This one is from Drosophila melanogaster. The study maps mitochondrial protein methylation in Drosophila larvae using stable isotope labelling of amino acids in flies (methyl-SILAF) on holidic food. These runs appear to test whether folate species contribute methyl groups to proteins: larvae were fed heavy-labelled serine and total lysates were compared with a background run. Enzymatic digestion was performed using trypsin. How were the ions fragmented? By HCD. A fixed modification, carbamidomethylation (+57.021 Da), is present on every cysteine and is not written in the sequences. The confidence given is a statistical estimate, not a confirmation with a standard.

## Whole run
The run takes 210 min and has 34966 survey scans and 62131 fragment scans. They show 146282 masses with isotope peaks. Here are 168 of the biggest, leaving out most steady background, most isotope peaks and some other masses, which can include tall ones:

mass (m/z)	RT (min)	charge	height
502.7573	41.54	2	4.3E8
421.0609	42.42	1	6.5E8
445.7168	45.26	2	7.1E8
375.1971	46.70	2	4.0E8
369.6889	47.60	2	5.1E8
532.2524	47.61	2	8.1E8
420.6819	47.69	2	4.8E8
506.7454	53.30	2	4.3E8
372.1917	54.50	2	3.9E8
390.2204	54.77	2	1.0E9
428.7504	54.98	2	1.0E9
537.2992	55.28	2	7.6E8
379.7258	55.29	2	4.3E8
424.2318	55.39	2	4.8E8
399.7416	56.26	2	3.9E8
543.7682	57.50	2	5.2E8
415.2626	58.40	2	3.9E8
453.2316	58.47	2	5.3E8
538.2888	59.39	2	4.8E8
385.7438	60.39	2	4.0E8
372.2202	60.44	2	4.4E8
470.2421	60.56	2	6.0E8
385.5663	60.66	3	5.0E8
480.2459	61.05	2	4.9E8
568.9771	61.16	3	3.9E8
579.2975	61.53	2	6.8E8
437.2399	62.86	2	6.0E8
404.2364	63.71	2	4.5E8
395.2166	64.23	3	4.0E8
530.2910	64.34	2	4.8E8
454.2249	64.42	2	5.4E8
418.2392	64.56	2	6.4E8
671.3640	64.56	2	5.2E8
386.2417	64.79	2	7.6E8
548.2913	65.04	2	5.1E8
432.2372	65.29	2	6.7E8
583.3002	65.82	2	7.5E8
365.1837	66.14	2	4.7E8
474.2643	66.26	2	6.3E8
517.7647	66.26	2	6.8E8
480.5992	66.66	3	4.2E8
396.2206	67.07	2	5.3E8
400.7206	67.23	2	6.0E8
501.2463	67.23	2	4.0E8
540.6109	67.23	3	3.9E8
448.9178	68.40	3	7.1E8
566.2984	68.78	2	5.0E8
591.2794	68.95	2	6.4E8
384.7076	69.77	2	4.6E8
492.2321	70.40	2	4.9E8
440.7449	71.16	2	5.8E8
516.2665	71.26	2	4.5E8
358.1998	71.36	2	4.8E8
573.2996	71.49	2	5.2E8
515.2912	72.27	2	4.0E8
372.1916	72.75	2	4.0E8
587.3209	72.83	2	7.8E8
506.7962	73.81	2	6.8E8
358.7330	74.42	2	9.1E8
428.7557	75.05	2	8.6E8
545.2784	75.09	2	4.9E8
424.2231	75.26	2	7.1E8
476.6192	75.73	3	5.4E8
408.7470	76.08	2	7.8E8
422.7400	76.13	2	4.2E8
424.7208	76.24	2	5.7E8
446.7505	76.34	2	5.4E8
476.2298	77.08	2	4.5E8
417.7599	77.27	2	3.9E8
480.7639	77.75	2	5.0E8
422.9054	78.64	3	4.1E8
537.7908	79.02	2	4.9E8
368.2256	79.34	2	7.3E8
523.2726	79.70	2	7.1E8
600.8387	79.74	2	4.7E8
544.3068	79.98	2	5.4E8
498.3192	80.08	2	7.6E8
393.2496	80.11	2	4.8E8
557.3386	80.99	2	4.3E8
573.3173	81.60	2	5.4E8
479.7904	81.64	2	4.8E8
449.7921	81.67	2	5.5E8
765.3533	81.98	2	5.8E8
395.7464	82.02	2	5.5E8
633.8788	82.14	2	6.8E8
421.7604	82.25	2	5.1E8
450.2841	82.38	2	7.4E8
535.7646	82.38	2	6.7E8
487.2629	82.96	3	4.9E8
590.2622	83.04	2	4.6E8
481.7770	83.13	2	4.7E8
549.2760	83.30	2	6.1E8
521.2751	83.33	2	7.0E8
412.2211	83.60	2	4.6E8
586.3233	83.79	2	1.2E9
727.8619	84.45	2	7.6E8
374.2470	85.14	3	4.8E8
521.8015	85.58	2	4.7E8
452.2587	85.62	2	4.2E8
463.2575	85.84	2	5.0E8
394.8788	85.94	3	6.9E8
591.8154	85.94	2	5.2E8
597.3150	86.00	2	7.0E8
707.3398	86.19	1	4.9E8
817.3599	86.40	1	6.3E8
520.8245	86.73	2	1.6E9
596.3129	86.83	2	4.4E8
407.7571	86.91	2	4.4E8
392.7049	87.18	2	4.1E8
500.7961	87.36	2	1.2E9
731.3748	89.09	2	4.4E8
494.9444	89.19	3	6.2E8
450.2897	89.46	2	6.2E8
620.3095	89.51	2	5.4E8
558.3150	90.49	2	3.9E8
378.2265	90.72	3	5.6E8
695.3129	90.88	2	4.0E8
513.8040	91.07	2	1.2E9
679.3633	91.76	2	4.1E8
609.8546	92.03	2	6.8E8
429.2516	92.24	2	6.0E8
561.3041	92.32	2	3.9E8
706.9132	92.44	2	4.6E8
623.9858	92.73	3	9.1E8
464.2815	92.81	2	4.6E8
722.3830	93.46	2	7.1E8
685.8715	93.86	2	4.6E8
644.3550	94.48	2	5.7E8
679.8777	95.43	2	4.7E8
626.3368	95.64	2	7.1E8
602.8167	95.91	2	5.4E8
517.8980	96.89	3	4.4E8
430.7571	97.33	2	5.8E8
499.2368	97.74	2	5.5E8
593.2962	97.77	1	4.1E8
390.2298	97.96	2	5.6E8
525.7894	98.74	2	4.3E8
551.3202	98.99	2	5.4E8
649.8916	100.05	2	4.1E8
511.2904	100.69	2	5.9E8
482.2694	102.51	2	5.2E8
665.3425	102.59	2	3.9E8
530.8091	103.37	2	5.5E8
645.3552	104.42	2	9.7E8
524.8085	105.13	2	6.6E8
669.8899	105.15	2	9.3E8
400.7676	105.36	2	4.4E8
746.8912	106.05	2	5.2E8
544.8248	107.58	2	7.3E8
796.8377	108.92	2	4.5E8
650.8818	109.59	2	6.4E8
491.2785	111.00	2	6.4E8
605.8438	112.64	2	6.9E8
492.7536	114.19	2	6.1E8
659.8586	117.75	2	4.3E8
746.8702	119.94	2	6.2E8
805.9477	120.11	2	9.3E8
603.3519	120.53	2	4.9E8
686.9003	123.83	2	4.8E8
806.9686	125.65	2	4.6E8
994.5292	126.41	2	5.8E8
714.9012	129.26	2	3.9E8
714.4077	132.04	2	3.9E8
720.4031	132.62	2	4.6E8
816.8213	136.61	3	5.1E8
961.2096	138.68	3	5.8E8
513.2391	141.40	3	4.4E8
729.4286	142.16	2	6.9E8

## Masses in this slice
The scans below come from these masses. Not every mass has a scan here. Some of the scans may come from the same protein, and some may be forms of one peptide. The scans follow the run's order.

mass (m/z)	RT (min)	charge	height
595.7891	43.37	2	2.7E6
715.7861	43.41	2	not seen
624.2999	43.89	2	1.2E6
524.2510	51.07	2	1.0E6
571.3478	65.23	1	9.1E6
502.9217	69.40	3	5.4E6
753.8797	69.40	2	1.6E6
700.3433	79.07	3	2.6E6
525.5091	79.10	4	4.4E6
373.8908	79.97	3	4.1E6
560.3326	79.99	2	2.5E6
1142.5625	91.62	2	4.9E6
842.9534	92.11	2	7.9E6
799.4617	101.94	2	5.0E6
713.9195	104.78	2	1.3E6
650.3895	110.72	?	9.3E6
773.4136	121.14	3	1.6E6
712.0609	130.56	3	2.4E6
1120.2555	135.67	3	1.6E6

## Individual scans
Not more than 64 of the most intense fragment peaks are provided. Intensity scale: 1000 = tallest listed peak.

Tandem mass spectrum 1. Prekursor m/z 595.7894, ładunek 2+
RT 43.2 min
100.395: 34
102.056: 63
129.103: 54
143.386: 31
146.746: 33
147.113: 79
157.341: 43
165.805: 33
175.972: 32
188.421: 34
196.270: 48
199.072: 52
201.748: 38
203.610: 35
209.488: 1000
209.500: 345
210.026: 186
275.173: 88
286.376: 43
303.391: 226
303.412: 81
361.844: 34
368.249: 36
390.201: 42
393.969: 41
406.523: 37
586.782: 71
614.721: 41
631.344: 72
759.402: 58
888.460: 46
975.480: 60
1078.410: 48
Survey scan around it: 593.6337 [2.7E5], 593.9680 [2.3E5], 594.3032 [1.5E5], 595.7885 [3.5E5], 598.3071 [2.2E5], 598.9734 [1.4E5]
Candidate: QSSEQQLDGAK (confidence 0.99)
From: LD34461p (Tom20, Q95RF6)
Marked peaks:
100.395: 34 <none>
102.056: 63 <imm. E>
129.103: 54 <y1-H2O>
143.386: 31 <none>
146.746: 33 <none>
147.113: 79 <y1>
157.341: 43 <none>
165.805: 33 <none>
175.972: 32 <none>
188.421: 34 <none>
196.270: 48 <none>
199.072: 52 <b2-NH3>
201.748: 38 <none>
203.610: 35 <none>
209.488: 1000 <none>
209.500: 345 <none>
210.026: 186 <none>
275.173: 88 <y3>
286.376: 43 <none>
303.391: 226 <none>
303.412: 81 <none>
361.844: 34 <none>
368.249: 36 <none>
390.201: 42 <y4>
393.969: 41 <none>
406.523: 37 <none>
586.782: 71 <precursor-H2O^2>
614.721: 41 <none>
631.344: 72 <y6>
759.402: 58 <y7>
888.460: 46 <none>
975.480: 60 <y9>
1078.410: 48 <none>

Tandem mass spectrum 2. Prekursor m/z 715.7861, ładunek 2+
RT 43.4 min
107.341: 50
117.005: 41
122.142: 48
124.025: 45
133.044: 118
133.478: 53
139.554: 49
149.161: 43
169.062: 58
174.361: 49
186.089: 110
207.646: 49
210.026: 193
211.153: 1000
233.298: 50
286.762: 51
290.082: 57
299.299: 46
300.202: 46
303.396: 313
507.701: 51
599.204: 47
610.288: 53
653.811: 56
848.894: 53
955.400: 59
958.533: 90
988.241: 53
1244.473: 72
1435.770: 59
Candidate: GQCEEDTDGYQK at M+1 (confidence 0.75)
From: Gag protein (gag, O01350), if the peptide is right
Marked peaks:
107.341: 50 <none>
117.005: 41 <none>
122.142: 48 <none>
124.025: 45 <none>
133.044: 118 <imm. C(cam)>
133.478: 53 <none>
139.554: 49 <none>
149.161: 43 <none>
169.062: 58 <b2-NH3>
174.361: 49 <none>
186.089: 110 <b2>
207.646: 49 <none>
210.026: 193 <none>
211.153: 1000 <none>
233.298: 50 <none>
286.762: 51 <none>
290.082: 57 <none>
299.299: 46 <none>
300.202: 46 <none>
303.396: 313 <none>
507.701: 51 <none>
599.204: 47 <none>
610.288: 53 <y5>
653.811: 56 <none>
848.894: 53 <none>
955.400: 59 <y8>
958.533: 90 <none>
988.241: 53 <none>
1244.473: 72 <y10>
1435.770: 59 <none>

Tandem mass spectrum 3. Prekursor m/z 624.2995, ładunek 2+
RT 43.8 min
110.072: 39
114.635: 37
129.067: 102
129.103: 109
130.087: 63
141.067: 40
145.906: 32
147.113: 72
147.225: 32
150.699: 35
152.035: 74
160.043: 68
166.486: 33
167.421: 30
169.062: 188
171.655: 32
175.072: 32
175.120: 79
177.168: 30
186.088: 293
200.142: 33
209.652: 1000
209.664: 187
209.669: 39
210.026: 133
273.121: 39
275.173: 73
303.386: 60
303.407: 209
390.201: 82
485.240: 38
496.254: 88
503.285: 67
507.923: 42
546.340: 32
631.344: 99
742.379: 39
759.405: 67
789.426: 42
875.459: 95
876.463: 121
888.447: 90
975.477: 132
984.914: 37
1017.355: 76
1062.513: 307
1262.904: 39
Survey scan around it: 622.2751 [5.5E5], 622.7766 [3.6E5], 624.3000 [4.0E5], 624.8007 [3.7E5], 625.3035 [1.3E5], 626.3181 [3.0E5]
Against scan 1, the neutral mass is about 57.02 Da heavier. The peaks in common include that scan's y1, y3, y4, y6, y7 and y9.
Candidate: GQSSEQQLDGAK (confidence 0.99)
From: LD34461p (Tom20, Q95RF6)
Marked peaks:
110.072: 39 <none>
114.635: 37 <none>
129.067: 102 <none>
129.103: 109 <y1-H2O>
130.087: 63 <y1-NH3>
141.067: 40 <none>
145.906: 32 <none>
147.113: 72 <y1>
147.225: 32 <none>
150.699: 35 <none>
152.035: 74 <none>
160.043: 68 <none>
166.486: 33 <none>
167.421: 30 <none>
169.062: 188 <b2-NH3>
171.655: 32 <none>
175.072: 32 <none>
175.120: 79 <none>
177.168: 30 <none>
186.088: 293 <b2>
200.142: 33 <y2-H2O>
209.652: 1000 <none>
209.664: 187 <none>
209.669: 39 <none>
210.026: 133 <none>
273.121: 39 <b3>
275.173: 73 <y3>
303.386: 60 <none>
303.407: 209 <none>
390.201: 82 <y4>
485.240: 38 <int(QQLD)>
496.254: 88 <none>
503.285: 67 <y5>
507.923: 42 <none>
546.340: 32 <none>
631.344: 99 <y6>
742.379: 39 <y7-NH3>
759.405: 67 <y7>
789.426: 42 <none>
875.459: 95 <none>
876.463: 121 <none>
888.447: 90 <y8>
975.477: 132 <y9>
984.914: 37 <none>
1017.355: 76 <none>
1062.513: 307 <y10>
1262.904: 39 <none>

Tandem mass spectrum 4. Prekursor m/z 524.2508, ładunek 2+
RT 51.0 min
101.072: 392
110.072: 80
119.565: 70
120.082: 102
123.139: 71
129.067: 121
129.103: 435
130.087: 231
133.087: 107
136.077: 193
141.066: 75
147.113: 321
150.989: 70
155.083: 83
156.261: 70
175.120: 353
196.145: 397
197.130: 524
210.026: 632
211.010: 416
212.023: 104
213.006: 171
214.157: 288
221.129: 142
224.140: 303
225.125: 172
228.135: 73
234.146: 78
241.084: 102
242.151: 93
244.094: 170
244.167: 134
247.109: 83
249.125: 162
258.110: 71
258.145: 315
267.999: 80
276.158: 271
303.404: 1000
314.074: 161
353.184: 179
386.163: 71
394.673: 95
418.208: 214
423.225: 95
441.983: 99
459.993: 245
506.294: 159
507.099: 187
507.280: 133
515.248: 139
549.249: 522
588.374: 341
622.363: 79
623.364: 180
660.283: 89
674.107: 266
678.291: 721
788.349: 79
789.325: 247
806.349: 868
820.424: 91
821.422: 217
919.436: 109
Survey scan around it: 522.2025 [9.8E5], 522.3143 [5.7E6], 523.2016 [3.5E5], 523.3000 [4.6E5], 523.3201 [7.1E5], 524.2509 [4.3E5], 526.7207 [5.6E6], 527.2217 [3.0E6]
Candidate: QLQEMNER (confidence 0.99)
From: Gag protein (gag, O01350)
Marked peaks:
101.072: 392 <a1>
110.072: 80 <none>
119.565: 70 <none>
120.082: 102 <none>
123.139: 71 <none>
129.067: 121 <none>
129.103: 435 <none>
130.087: 231 <none>
133.087: 107 <none>
136.077: 193 <none>
141.066: 75 <none>
147.113: 321 <none>
150.989: 70 <none>
155.083: 83 <none>
156.261: 70 <none>
175.120: 353 <y1>
196.145: 397 <none>
197.130: 524 <none>
210.026: 632 <none>
211.010: 416 <none>
212.023: 104 <none>
213.006: 171 <none>
214.157: 288 <a2>
221.129: 142 <none>
224.140: 303 <b2-H2O>
225.125: 172 <b2-NH3>
228.135: 73 <none>
234.146: 78 <none>
241.084: 102 <none>
242.151: 93 <b2>
244.094: 170 <none>
244.167: 134 <none>
247.109: 83 <none>
249.125: 162 <none>
258.110: 71 <none>
258.145: 315 <none>
267.999: 80 <none>
276.158: 271 <none>
303.404: 1000 <none>
314.074: 161 <none>
353.184: 179 <b3-NH3>
386.163: 71 <none>
394.673: 95 <y6-H2O^2>
418.208: 214 <y3>
423.225: 95 <none>
441.983: 99 <none>
459.993: 245 <none>
506.294: 159 <none>
507.099: 187 <none>
507.280: 133 <none>
515.248: 139 <precursor-H2O^2>
549.249: 522 <y4>
588.374: 341 <none>
622.363: 79 <none>
623.364: 180 <none>
660.283: 89 <y5-H2O>
674.107: 266 <none>
678.291: 721 <y5>
788.349: 79 <none>
789.325: 247 <y6-NH3>
806.349: 868 <y6>
820.424: 91 <none>
821.422: 217 <none>
919.436: 109 <y7>

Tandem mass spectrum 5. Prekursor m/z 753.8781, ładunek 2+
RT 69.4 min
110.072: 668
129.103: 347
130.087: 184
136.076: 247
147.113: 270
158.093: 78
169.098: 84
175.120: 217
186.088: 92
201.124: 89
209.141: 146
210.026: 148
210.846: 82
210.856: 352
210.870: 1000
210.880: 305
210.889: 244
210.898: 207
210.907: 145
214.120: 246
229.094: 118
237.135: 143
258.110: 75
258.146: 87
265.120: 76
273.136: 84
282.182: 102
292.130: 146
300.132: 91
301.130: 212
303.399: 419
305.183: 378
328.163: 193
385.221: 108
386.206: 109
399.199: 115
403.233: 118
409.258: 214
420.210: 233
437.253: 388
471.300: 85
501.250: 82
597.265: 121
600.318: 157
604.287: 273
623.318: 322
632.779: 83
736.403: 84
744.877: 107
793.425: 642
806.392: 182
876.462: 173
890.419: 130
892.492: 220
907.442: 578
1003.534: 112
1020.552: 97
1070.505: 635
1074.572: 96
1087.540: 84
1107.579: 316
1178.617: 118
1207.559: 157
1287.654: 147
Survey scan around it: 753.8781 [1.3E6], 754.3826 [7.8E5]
Candidate: VTVHYTGTLDDGTK (confidence 0.99)
From: Peptidyl-prolyl cis-trans isomerase Fkbp12 (Fkbp12, P48375)
Marked peaks:
110.072: 668 <imm. H>
129.103: 347 <y1-H2O>
130.087: 184 <y1-NH3>
136.076: 247 <imm. Y>
147.113: 270 <y1>
158.093: 78 <none>
169.098: 84 <none>
175.120: 217 <none>
186.088: 92 <none>
201.124: 89 <b2>
209.141: 146 <none>
210.026: 148 <none>
210.846: 82 <none>
210.856: 352 <none>
210.870: 1000 <none>
210.880: 305 <none>
210.889: 244 <none>
210.898: 207 <none>
210.907: 145 <none>
214.120: 246 <none>
229.094: 118 <none>
237.135: 143 <none>
258.110: 75 <none>
258.146: 87 <none>
265.120: 76 <none>
273.136: 84 <none>
282.182: 102 <b3-H2O>
292.130: 146 <none>
300.132: 91 <none>
301.130: 212 <none>
303.399: 419 <none>
305.183: 378 <y3>
328.163: 193 <none>
385.221: 108 <none>
386.206: 109 <none>
399.199: 115 <none>
403.233: 118 <none>
409.258: 214 <a4>
420.210: 233 <y4>
437.253: 388 <b4>
471.300: 85 <none>
501.250: 82 <int(TVHY)>
597.265: 121 <none>
600.318: 157 <b5>
604.287: 273 <y11^2>
623.318: 322 <none>
632.779: 83 <none>
736.403: 84 <none>
744.877: 107 <precursor-H2O^2>
793.425: 642 <none>
806.392: 182 <y8>
876.462: 173 <none>
890.419: 130 <y9-NH3>
892.492: 220 <none>
907.442: 578 <y9>
1003.534: 112 <none>
1020.552: 97 <none>
1070.505: 635 <y10>
1074.572: 96 <none>
1087.540: 84 <b10>
1107.579: 316 <none>
1178.617: 118 <none>
1207.559: 157 <y11>
1287.654: 147 <none>
Probable co-eluting peptide: VNNASQVGLGYQQK/2 at m/z 753.39, with b2 214.120, b3 328.163, b4 399.199, y3 403.233, y5 623.318, y6 736.403, y7 793.425, y8 892.492, y9 1020.552, y10 1107.579, y11 1178.617

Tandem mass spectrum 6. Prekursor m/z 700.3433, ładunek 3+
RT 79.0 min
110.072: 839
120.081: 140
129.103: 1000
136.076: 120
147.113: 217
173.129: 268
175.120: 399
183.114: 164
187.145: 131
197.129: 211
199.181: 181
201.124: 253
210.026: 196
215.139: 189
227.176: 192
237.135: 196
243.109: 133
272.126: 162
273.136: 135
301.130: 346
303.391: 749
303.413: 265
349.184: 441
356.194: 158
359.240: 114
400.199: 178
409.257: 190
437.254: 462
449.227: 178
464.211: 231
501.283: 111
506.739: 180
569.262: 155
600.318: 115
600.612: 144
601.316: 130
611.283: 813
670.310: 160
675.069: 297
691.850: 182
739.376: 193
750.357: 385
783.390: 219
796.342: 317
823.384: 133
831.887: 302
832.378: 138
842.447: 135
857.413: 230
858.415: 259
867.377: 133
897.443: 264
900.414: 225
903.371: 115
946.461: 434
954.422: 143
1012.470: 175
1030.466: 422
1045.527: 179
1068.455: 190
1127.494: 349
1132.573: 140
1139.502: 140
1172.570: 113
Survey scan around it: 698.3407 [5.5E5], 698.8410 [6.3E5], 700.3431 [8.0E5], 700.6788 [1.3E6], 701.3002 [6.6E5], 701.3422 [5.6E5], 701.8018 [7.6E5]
Compared with scan 5, the neutral mass is about 592.27 Da heavier. The peaks in common include scan 5's b2, b4 and b5. Shifted by that mass, divided by the ion's charge: scan 5's y1 to 739.376 (y6 here), y3 to 897.443 (y8 here), y4 to 1012.470 (y9 here), y11^2 to 900.414 (y16^2 here).
Candidate: VTVHYTGTLDDGTKFDSSR (confidence 0.99)
From: Peptidyl-prolyl cis-trans isomerase Fkbp12 (Fkbp12, P48375)
Marked peaks:
110.072: 839 <imm. H>
120.081: 140 <imm. F>
129.103: 1000 <none>
136.076: 120 <imm. Y>
147.113: 217 <none>
173.129: 268 <a2>
175.120: 399 <y1>
183.114: 164 <b2-H2O>
187.145: 131 <int(TL-CO)>
197.129: 211 <int(TL-H2O)>
199.181: 181 <none>
201.124: 253 <b2>
210.026: 196 <none>
215.139: 189 <int(TL)>
227.176: 192 <none>
237.135: 196 <int(VH)>
243.109: 133 <none>
272.126: 162 <none>
273.136: 135 <int(HY-CO)>
301.130: 346 <int(HY)>
303.391: 749 <none>
303.413: 265 <none>
349.184: 441 <y3>
356.194: 158 <none>
359.240: 114 <none>
400.199: 178 <int(VHY)>
409.257: 190 <a4>
437.254: 462 <b4>
449.227: 178 <y8^2>
464.211: 231 <y4>
501.283: 111 <none>
506.739: 180 <y9^2>
569.262: 155 <none>
600.318: 115 <b5>
600.612: 144 <y16^3>
601.316: 130 <none>
611.283: 813 <y5>
670.310: 160 <none>
675.069: 297 <none>
691.850: 182 <none>
739.376: 193 <y6>
750.357: 385 <y14^2>
783.390: 219 <none>
796.342: 317 <none>
823.384: 133 <none>
831.887: 302 <y15^2>
832.378: 138 <none>
842.447: 135 <none>
857.413: 230 <none>
858.415: 259 <none>
867.377: 133 <none>
897.443: 264 <y8>
900.414: 225 <y16^2>
903.371: 115 <none>
946.461: 434 <none>
954.422: 143 <none>
1012.470: 175 <y9>
1030.466: 422 <none>
1045.527: 179 <none>
1068.455: 190 <none>
1127.494: 349 <y10>
1132.573: 140 <none>
1139.502: 140 <none>
1172.570: 113 <none>
Probable co-eluting peptide: QNLVYLTPHCR/2 at m/z 700.86, with b2 243.109, b3 356.194, y4 569.262, y5 670.310, y7 946.461, y8 1045.527

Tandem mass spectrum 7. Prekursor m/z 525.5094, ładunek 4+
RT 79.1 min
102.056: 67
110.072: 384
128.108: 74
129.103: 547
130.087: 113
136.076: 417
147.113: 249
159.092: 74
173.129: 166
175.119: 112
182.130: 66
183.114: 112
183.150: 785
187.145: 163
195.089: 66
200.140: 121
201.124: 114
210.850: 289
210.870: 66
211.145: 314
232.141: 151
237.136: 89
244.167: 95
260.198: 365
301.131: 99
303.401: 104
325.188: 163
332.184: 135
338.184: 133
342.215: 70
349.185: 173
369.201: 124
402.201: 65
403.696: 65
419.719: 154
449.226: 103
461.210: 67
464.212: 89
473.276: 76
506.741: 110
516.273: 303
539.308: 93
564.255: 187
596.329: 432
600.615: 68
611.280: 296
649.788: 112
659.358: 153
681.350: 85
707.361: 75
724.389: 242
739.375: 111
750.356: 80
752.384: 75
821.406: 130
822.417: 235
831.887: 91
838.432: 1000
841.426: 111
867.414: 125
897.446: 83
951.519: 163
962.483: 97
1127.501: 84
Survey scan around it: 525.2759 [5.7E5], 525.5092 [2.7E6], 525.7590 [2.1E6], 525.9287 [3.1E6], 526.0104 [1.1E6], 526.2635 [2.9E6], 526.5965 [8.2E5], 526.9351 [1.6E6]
Same neutral mass as scan 6, at another charge and at about the same time. Recurring here: scan 6's y6, y8, y8^2, y9^2, y10, y14^2, y15^2 and y16^3.
Candidate: VTVHYTGTLDDGTKFDSSR (confidence 0.99)
From: Peptidyl-prolyl cis-trans isomerase Fkbp12 (Fkbp12, P48375)
Marked peaks:
102.056: 67 <none>
110.072: 384 <imm. H>
128.108: 74 <none>
129.103: 547 <none>
130.087: 113 <none>
136.076: 417 <imm. Y>
147.113: 249 <none>
159.092: 74 <none>
173.129: 166 <a2>
175.119: 112 <y1>
182.130: 66 <none>
183.114: 112 <b2-H2O>
183.150: 785 <none>
187.145: 163 <none>
195.089: 66 <none>
200.140: 121 <none>
201.124: 114 <b2>
210.850: 289 <none>
210.870: 66 <none>
211.145: 314 <none>
232.141: 151 <none>
237.136: 89 <none>
244.167: 95 <none>
260.198: 365 <none>
301.131: 99 <none>
303.401: 104 <none>
325.188: 163 <none>
332.184: 135 <none>
338.184: 133 <int(TVH)>
342.215: 70 <none>
349.185: 173 <y3>
369.201: 124 <none>
402.201: 65 <int(DGTK)>
403.696: 65 <none>
419.719: 154 <none>
449.226: 103 <y8^2>
461.210: 67 <none>
464.212: 89 <y4>
473.276: 76 <none>
506.741: 110 <y9^2>
516.273: 303 <none>
539.308: 93 <none>
564.255: 187 <y10^2>
596.329: 432 <none>
600.615: 68 <y16^3>
611.280: 296 <y5>
649.788: 112 <none>
659.358: 153 <none>
681.350: 85 <none>
707.361: 75 <none>
724.389: 242 <none>
739.375: 111 <y6>
750.356: 80 <y14^2>
752.384: 75 <none>
821.406: 130 <none>
822.417: 235 <y7-H2O>
831.887: 91 <y15^2>
838.432: 1000 <none>
841.426: 111 <b8-H2O>
867.414: 125 <b16-NH3^2>
897.446: 83 <y8>
951.519: 163 <none>
962.483: 97 <none>
1127.501: 84 <y10>

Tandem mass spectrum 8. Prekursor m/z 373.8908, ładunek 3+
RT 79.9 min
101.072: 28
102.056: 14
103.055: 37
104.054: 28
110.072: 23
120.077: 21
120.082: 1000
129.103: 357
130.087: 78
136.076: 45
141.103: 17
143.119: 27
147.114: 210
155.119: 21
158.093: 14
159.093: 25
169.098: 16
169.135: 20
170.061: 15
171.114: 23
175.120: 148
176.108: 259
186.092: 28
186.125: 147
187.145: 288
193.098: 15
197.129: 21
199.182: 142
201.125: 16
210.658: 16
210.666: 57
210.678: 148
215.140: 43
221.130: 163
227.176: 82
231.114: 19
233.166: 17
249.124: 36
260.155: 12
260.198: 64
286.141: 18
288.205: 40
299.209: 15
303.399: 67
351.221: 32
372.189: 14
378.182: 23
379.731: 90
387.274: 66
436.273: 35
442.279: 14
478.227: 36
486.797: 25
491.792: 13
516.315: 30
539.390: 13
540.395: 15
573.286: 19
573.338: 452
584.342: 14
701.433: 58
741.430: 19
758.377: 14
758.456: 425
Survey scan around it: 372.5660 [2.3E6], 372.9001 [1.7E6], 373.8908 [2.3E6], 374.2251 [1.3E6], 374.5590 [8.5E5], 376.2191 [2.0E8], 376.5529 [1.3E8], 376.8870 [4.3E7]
Candidate: FTIGKGEVIR (confidence 0.99)
From: Peptidyl-prolyl cis-trans isomerase Fkbp12 (Fkbp12, P48375)
Marked peaks:
101.072: 28 <none>
102.056: 14 <imm. E>
103.055: 37 <none>
104.054: 28 <none>
110.072: 23 <none>
120.077: 21 <none>
120.082: 1000 <imm. F>
129.103: 357 <none>
130.087: 78 <none>
136.076: 45 <none>
141.103: 17 <none>
143.119: 27 <int(IG-CO)>
147.114: 210 <none>
155.119: 21 <none>
158.093: 14 <y1-NH3>
159.093: 25 <none>
169.098: 16 <none>
169.135: 20 <none>
170.061: 15 <none>
171.114: 23 <int(IG)>
175.120: 148 <y1>
176.108: 259 <none>
186.092: 28 <none>
186.125: 147 <int(GK)>
187.145: 288 <int(TI-CO)>
193.098: 15 <none>
197.129: 21 <int(TI-H2O)>
199.182: 142 <none>
201.125: 16 <none>
210.658: 16 <none>
210.666: 57 <none>
210.678: 148 <none>
215.140: 43 <int(TI)>
221.130: 163 <a2>
227.176: 82 <none>
231.114: 19 <b2-H2O>
233.166: 17 <none>
249.124: 36 <b2>
260.155: 12 <none>
260.198: 64 <none>
286.141: 18 <int(GEV)>
288.205: 40 <y2>
299.209: 15 <int(IGK)>
303.399: 67 <none>
351.221: 32 <y6^2>
372.189: 14 <int(GKGE)>
378.182: 23 <none>
379.731: 90 <y7^2>
387.274: 66 <y3>
436.273: 35 <y8^2>
442.279: 14 <none>
478.227: 36 <none>
486.797: 25 <y9^2>
491.792: 13 <none>
516.315: 30 <y4>
539.390: 13 <none>
540.395: 15 <none>
573.286: 19 <none>
573.338: 452 <y5>
584.342: 14 <none>
701.433: 58 <y6>
741.430: 19 <y7-NH3>
758.377: 14 <none>
758.456: 425 <y7>

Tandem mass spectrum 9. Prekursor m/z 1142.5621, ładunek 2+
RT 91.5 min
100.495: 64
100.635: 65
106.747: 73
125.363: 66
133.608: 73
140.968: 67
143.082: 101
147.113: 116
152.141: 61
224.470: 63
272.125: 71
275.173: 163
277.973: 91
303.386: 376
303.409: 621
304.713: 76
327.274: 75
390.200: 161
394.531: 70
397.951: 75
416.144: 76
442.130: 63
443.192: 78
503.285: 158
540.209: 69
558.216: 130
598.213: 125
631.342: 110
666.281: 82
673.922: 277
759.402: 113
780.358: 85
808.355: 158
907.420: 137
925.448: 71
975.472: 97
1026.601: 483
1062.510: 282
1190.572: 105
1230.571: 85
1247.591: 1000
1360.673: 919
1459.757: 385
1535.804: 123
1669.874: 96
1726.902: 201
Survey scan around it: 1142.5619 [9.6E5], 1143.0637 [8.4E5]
Relative to scan 3, the neutral mass is about 1036.53 Da heavier. The peaks in common include scan 3's y1, y3, y4, y5, y6, y7, y9 and y10.
Candidate: AAEGNDGPIVLGQSSEQQLDGAK (confidence 0.99)
From: LD34461p (Tom20, Q95RF6)
Marked peaks:
100.495: 64 <none>
100.635: 65 <none>
106.747: 73 <none>
125.363: 66 <none>
133.608: 73 <none>
140.968: 67 <none>
143.082: 101 <b2>
147.113: 116 <y1>
152.141: 61 <none>
224.470: 63 <none>
272.125: 71 <b3>
275.173: 163 <y3>
277.973: 91 <none>
303.386: 376 <none>
303.409: 621 <none>
304.713: 76 <none>
327.274: 75 <none>
390.200: 161 <y4>
394.531: 70 <none>
397.951: 75 <none>
416.144: 76 <int(EGND)>
442.130: 63 <none>
443.192: 78 <b5>
503.285: 158 <y5>
540.209: 69 <b6-H2O>
558.216: 130 <b6>
598.213: 125 <b7-NH3>
631.342: 110 <y6>
666.281: 82 <none>
673.922: 277 <none>
759.402: 113 <y7>
780.358: 85 <none>
808.355: 158 <b9-NH3>
907.420: 137 <b10-NH3>
925.448: 71 <none>
975.472: 97 <y9>
1026.601: 483 <none>
1062.510: 282 <y10>
1190.572: 105 <y11>
1230.571: 85 <y12-NH3>
1247.591: 1000 <y12>
1360.673: 919 <y13>
1459.757: 385 <y14>
1535.804: 123 <none>
1669.874: 96 <y16>
1726.902: 201 <y17>

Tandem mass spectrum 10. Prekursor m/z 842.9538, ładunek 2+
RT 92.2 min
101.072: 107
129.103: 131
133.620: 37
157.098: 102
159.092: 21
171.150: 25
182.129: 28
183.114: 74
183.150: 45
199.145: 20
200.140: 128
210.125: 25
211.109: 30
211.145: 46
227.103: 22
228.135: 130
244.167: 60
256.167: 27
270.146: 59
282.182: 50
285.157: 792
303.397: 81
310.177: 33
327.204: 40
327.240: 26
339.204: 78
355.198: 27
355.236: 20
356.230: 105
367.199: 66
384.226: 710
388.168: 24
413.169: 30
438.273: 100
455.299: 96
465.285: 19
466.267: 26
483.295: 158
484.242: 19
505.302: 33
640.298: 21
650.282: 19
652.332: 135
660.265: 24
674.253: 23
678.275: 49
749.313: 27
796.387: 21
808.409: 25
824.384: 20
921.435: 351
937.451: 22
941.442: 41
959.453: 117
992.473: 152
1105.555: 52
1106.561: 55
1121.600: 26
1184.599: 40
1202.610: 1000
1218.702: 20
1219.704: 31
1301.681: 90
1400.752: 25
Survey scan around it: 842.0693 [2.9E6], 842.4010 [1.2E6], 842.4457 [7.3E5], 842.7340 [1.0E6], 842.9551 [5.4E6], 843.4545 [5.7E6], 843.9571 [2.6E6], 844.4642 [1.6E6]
Candidate: GVQVVPIAPGDGSTYPK (confidence 0.99)
From: Peptidyl-prolyl cis-trans isomerase Fkbp12 (Fkbp12, P48375)
Marked peaks:
101.072: 107 <imm. Q>
129.103: 131 <a2>
133.620: 37 <none>
157.098: 102 <b2>
159.092: 21 <none>
171.150: 25 <int(VV-CO)>
182.129: 28 <none>
183.114: 74 <none>
183.150: 45 <int(PI-CO)>
199.145: 20 <int(VV)>
200.140: 128 <int(VQ-CO)>
210.125: 25 <none>
211.109: 30 <none>
211.145: 46 <int(PI)>
227.103: 22 <none>
228.135: 130 <int(VQ)>
244.167: 60 <y2>
256.167: 27 <none>
270.146: 59 <none>
282.182: 50 <int(PIA)>
285.157: 792 <b3>
303.397: 81 <none>
310.177: 33 <none>
327.204: 40 <int(VQV)>
327.240: 26 <none>
339.204: 78 <int(IAPG)>
355.198: 27 <none>
355.236: 20 <none>
356.230: 105 <a4>
367.199: 66 <b4-NH3>
384.226: 710 <b4>
388.168: 24 <none>
413.169: 30 <none>
438.273: 100 <none>
455.299: 96 <a5>
465.285: 19 <b5-H2O>
466.267: 26 <b5-NH3>
483.295: 158 <b5>
484.242: 19 <none>
505.302: 33 <none>
640.298: 21 <none>
650.282: 19 <none>
652.332: 135 <y6>
660.265: 24 <none>
674.253: 23 <none>
678.275: 49 <none>
749.313: 27 <none>
796.387: 21 <none>
808.409: 25 <none>
824.384: 20 <y8>
921.435: 351 <y9>
937.451: 22 <none>
941.442: 41 <none>
959.453: 117 <none>
992.473: 152 <y10>
1105.555: 52 <y11>
1106.561: 55 <y11 13C>
1121.600: 26 <none>
1184.599: 40 <y12-H2O>
1202.610: 1000 <y12>
1218.702: 20 <none>
1219.704: 31 <none>
1301.681: 90 <y13>
1400.752: 25 <y14>

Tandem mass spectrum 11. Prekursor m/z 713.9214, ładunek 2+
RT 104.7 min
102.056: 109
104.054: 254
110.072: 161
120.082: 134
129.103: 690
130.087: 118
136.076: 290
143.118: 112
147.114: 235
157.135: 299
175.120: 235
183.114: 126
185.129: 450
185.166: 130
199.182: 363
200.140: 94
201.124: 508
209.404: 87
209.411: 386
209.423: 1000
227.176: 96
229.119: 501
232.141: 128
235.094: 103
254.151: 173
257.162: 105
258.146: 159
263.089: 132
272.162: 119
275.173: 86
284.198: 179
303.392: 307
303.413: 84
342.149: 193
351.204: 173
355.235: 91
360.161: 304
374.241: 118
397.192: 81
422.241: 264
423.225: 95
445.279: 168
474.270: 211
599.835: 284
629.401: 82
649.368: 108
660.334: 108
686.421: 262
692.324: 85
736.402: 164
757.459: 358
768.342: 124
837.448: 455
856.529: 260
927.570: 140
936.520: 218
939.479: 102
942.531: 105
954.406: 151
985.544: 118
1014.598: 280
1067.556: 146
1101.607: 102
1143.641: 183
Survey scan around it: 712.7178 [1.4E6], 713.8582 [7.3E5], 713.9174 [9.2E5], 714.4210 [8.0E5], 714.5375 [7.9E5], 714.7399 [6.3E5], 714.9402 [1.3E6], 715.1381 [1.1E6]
Candidate: AIVESAVAGALAVQK (confidence 0.99)
From: Gag protein (gag, O01350)
Marked peaks:
102.056: 109 <imm. E>
104.054: 254 <none>
110.072: 161 <none>
120.082: 134 <none>
129.103: 690 <y1-H2O>
130.087: 118 <y1-NH3>
136.076: 290 <none>
143.118: 112 <none>
147.114: 235 <y1>
157.135: 299 <a2>
175.120: 235 <none>
183.114: 126 <none>
185.129: 450 <b2>
185.166: 130 <none>
199.182: 363 <none>
200.140: 94 <none>
201.124: 508 <none>
209.404: 87 <none>
209.411: 386 <none>
209.423: 1000 <none>
227.176: 96 <none>
229.119: 501 <none>
232.141: 128 <none>
235.094: 103 <none>
254.151: 173 <none>
257.162: 105 <y2-H2O>
258.146: 159 <y2-NH3>
263.089: 132 <none>
272.162: 119 <none>
275.173: 86 <y2>
284.198: 179 <b3>
303.392: 307 <none>
303.413: 84 <none>
342.149: 193 <none>
351.204: 173 <none>
355.235: 91 <int(ALAV)>
360.161: 304 <none>
374.241: 118 <y3>
397.192: 81 <none>
422.241: 264 <none>
423.225: 95 <none>
445.279: 168 <y4>
474.270: 211 <none>
599.835: 284 <none>
629.401: 82 <y6>
649.368: 108 <none>
660.334: 108 <none>
686.421: 262 <y7>
692.324: 85 <none>
736.402: 164 <none>
757.459: 358 <y8>
768.342: 124 <none>
837.448: 455 <none>
856.529: 260 <y9>
927.570: 140 <y10>
936.520: 218 <none>
939.479: 102 <none>
942.531: 105 <none>
954.406: 151 <none>
985.544: 118 <none>
1014.598: 280 <y11>
1067.556: 146 <none>
1101.607: 102 <none>
1143.641: 183 <y12>

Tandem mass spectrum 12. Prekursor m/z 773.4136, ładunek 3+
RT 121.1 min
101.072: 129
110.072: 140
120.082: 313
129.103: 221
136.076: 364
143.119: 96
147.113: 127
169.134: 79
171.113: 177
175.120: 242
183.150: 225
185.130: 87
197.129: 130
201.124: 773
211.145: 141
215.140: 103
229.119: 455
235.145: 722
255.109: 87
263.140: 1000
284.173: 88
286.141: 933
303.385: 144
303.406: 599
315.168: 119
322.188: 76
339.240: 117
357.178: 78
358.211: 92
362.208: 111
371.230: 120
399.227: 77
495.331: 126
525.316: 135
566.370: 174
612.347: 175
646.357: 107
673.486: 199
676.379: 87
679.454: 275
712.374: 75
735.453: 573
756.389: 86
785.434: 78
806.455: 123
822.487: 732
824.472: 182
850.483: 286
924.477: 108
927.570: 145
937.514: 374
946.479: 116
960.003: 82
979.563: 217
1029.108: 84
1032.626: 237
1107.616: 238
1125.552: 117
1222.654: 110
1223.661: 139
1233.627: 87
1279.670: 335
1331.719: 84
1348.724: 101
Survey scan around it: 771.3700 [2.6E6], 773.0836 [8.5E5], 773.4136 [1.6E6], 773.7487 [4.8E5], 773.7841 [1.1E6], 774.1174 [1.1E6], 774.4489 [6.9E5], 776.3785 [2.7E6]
Candidate: no confident match

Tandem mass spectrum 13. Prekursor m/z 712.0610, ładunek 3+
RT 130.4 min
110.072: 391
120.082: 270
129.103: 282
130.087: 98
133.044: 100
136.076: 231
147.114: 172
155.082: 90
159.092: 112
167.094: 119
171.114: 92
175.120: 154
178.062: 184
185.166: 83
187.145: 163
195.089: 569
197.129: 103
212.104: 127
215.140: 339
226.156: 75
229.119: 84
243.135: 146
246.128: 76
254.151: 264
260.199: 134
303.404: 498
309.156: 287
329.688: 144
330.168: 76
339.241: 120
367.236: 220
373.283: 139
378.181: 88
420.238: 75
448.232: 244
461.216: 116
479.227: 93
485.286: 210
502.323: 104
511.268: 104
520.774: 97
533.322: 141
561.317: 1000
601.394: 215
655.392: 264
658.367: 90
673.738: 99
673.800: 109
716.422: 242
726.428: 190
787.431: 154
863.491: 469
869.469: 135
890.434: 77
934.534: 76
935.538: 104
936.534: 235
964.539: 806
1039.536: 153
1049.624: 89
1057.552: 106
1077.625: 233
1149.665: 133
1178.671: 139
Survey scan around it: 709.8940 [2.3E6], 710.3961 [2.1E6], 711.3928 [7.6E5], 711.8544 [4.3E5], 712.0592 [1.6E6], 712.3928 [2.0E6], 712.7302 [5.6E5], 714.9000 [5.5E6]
Candidate: GHPGVIPPNSTLTFDVELLK (confidence 0.99)
From: Peptidyl-prolyl cis-trans isomerase Fkbp12 (Fkbp12, P48375)
Marked peaks:
110.072: 391 <imm. H>
120.082: 270 <imm. F>
129.103: 282 <y1-H2O>
130.087: 98 <y1-NH3>
133.044: 100 <none>
136.076: 231 <none>
147.114: 172 <y1>
155.082: 90 <int(PG)>
159.092: 112 <none>
167.094: 119 <a2>
171.114: 92 <none>
175.120: 154 <none>
178.062: 184 <none>
185.166: 83 <none>
187.145: 163 <y3^2>
195.089: 569 <b2>
197.129: 103 <int(TL-H2O)>
212.104: 127 <int(PN)>
215.140: 339 <int(TL)>
226.156: 75 <none>
229.119: 84 <int(VE)>
243.135: 146 <int(EL)>
246.128: 76 <none>
254.151: 264 <int(PGV)>
260.199: 134 <y2>
303.404: 498 <none>
309.156: 287 <int(PPN)>
329.688: 144 <b7^2>
330.168: 76 <none>
339.241: 120 <none>
367.236: 220 <int(PGVI)>
373.283: 139 <y3>
378.181: 88 <none>
420.238: 75 <a5>
448.232: 244 <b5>
461.216: 116 <none>
479.227: 93 <none>
485.286: 210 <none>
502.323: 104 <y4>
511.268: 104 <none>
520.774: 97 <none>
533.322: 141 <a6>
561.317: 1000 <b6>
601.394: 215 <y5>
655.392: 264 <none>
658.367: 90 <b7>
673.738: 99 <none>
673.800: 109 <none>
716.422: 242 <y6>
726.428: 190 <none>
787.431: 154 <y14^2>
863.491: 469 <y7>
869.469: 135 <b9>
890.434: 77 <none>
934.534: 76 <none>
935.538: 104 <none>
936.534: 235 <none>
964.539: 806 <y8>
1039.536: 153 <b11-H2O>
1049.624: 89 <none>
1057.552: 106 <b11>
1077.625: 233 <y9>
1149.665: 133 <none>
1178.671: 139 <y10>

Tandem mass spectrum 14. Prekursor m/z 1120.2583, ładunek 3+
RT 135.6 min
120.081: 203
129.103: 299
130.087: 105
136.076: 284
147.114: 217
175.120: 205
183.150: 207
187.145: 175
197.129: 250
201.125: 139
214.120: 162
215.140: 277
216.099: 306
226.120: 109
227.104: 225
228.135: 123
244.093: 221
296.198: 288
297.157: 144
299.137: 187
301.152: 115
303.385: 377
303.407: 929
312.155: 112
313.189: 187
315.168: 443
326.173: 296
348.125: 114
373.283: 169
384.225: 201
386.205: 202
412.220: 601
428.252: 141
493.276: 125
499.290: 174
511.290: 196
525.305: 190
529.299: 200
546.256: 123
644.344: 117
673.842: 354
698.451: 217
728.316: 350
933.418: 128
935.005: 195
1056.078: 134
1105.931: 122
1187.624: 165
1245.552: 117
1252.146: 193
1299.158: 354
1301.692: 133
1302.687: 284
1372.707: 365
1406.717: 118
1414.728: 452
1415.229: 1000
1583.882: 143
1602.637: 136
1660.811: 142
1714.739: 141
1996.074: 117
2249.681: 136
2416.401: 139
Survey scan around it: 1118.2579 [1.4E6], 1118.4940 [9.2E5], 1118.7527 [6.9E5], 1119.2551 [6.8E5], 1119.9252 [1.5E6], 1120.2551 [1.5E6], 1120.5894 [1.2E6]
Candidate: LTVNTPEVETYVDAEIRPGVVCSEPLDILK at M+2 (confidence 0.90)
From: Gag protein (gag, O01350)
Marked peaks:
120.081: 203 <none>
129.103: 299 <y1-H2O>
130.087: 105 <y1-NH3>
136.076: 284 <imm. Y>
147.114: 217 <y1>
175.120: 205 <none>
183.150: 207 <none>
187.145: 175 <y3^2>
197.129: 250 <b2-H2O>
201.125: 139 <none>
214.120: 162 <none>
215.140: 277 <b2>
216.099: 306 <none>
226.120: 109 <none>
227.104: 225 <none>
228.135: 123 <none>
244.093: 221 <none>
296.198: 288 <b3-H2O>
297.157: 144 <int(TVN-H2O)>
299.137: 187 <none>
301.152: 115 <none>
303.385: 377 <none>
303.407: 929 <none>
312.155: 112 <none>
313.189: 187 <none>
315.168: 443 <int(TVN)>
326.173: 296 <int(PEV)>
348.125: 114 <none>
373.283: 169 <y3>
384.225: 201 <none>
386.205: 202 <none>
412.220: 601 <int(VNTP)>
428.252: 141 <b4>
493.276: 125 <none>
499.290: 174 <none>
511.290: 196 <b5-H2O>
525.305: 190 <none>
529.299: 200 <b5>
546.256: 123 <none>
644.344: 117 <none>
673.842: 354 <none>
698.451: 217 <y6>
728.316: 350 <none>
933.418: 128 <none>
935.005: 195 <none>
1056.078: 134 <none>
1105.931: 122 <none>
1187.624: 165 <y21^2>
1245.552: 117 <none>
1252.146: 193 <y22^2>
1299.158: 354 <none>
1301.692: 133 <y23^2>
1302.687: 284 <none>
1372.707: 365 <none>
1406.717: 118 <none>
1414.728: 452 <y25^2>
1415.229: 1000 <y25^2 13C>
1583.882: 143 <none>
1602.637: 136 <none>
1660.811: 142 <none>
1714.739: 141 <none>
1996.074: 117 <none>
2249.681: 136 <none>
2416.401: 139 <none>

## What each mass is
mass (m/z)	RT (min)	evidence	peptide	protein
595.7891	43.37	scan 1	QSSEQQLDGAK	Tom20
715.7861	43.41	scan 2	GQCEEDTDGYQK at M+1 (uncertain)	gag, if the peptide is right
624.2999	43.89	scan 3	GQSSEQQLDGAK	Tom20
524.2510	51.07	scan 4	QLQEMNER	gag
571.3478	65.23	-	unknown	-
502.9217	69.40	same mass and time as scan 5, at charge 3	VTVHYTGTLDDGTK	Fkbp12
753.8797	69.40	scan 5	VTVHYTGTLDDGTK	Fkbp12
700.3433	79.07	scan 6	VTVHYTGTLDDGTKFDSSR	Fkbp12
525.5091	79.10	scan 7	VTVHYTGTLDDGTKFDSSR	Fkbp12
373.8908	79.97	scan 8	FTIGKGEVIR	Fkbp12
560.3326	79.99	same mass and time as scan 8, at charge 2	FTIGKGEVIR	Fkbp12
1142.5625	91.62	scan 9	AAEGNDGPIVLGQSSEQQLDGAK	Tom20
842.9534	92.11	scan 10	GVQVVPIAPGDGSTYPK	Fkbp12
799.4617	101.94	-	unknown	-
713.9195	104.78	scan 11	AIVESAVAGALAVQK	gag
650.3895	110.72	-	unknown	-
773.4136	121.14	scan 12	unknown	-
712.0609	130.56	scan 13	GHPGVIPPNSTLTFDVELLK	Fkbp12
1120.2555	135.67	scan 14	LTVNTPEVETYVDAEIRPGVVCSEPLDILK at M+2	gag

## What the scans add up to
- Scans 1, 3 and 9: 3 peptides of LD34461p (Tom20, Q95RF6). These scans cover residues 134-156 of its 171 residues.
- Scans 4, 11 and 14: 3 peptides of Gag protein (gag, O01350). These scans cover residues 57-71, 77-84 and 88-117 of its 497 residues. Scan 2 may belong here too.
- Scans 5, 6, 7, 8, 10 and 13: 5 peptides of Peptidyl-prolyl cis-trans isomerase Fkbp12 (Fkbp12, P48375). These scans cover residues 2-18, 23-41, 49-58 and 87-106 of its 108 residues.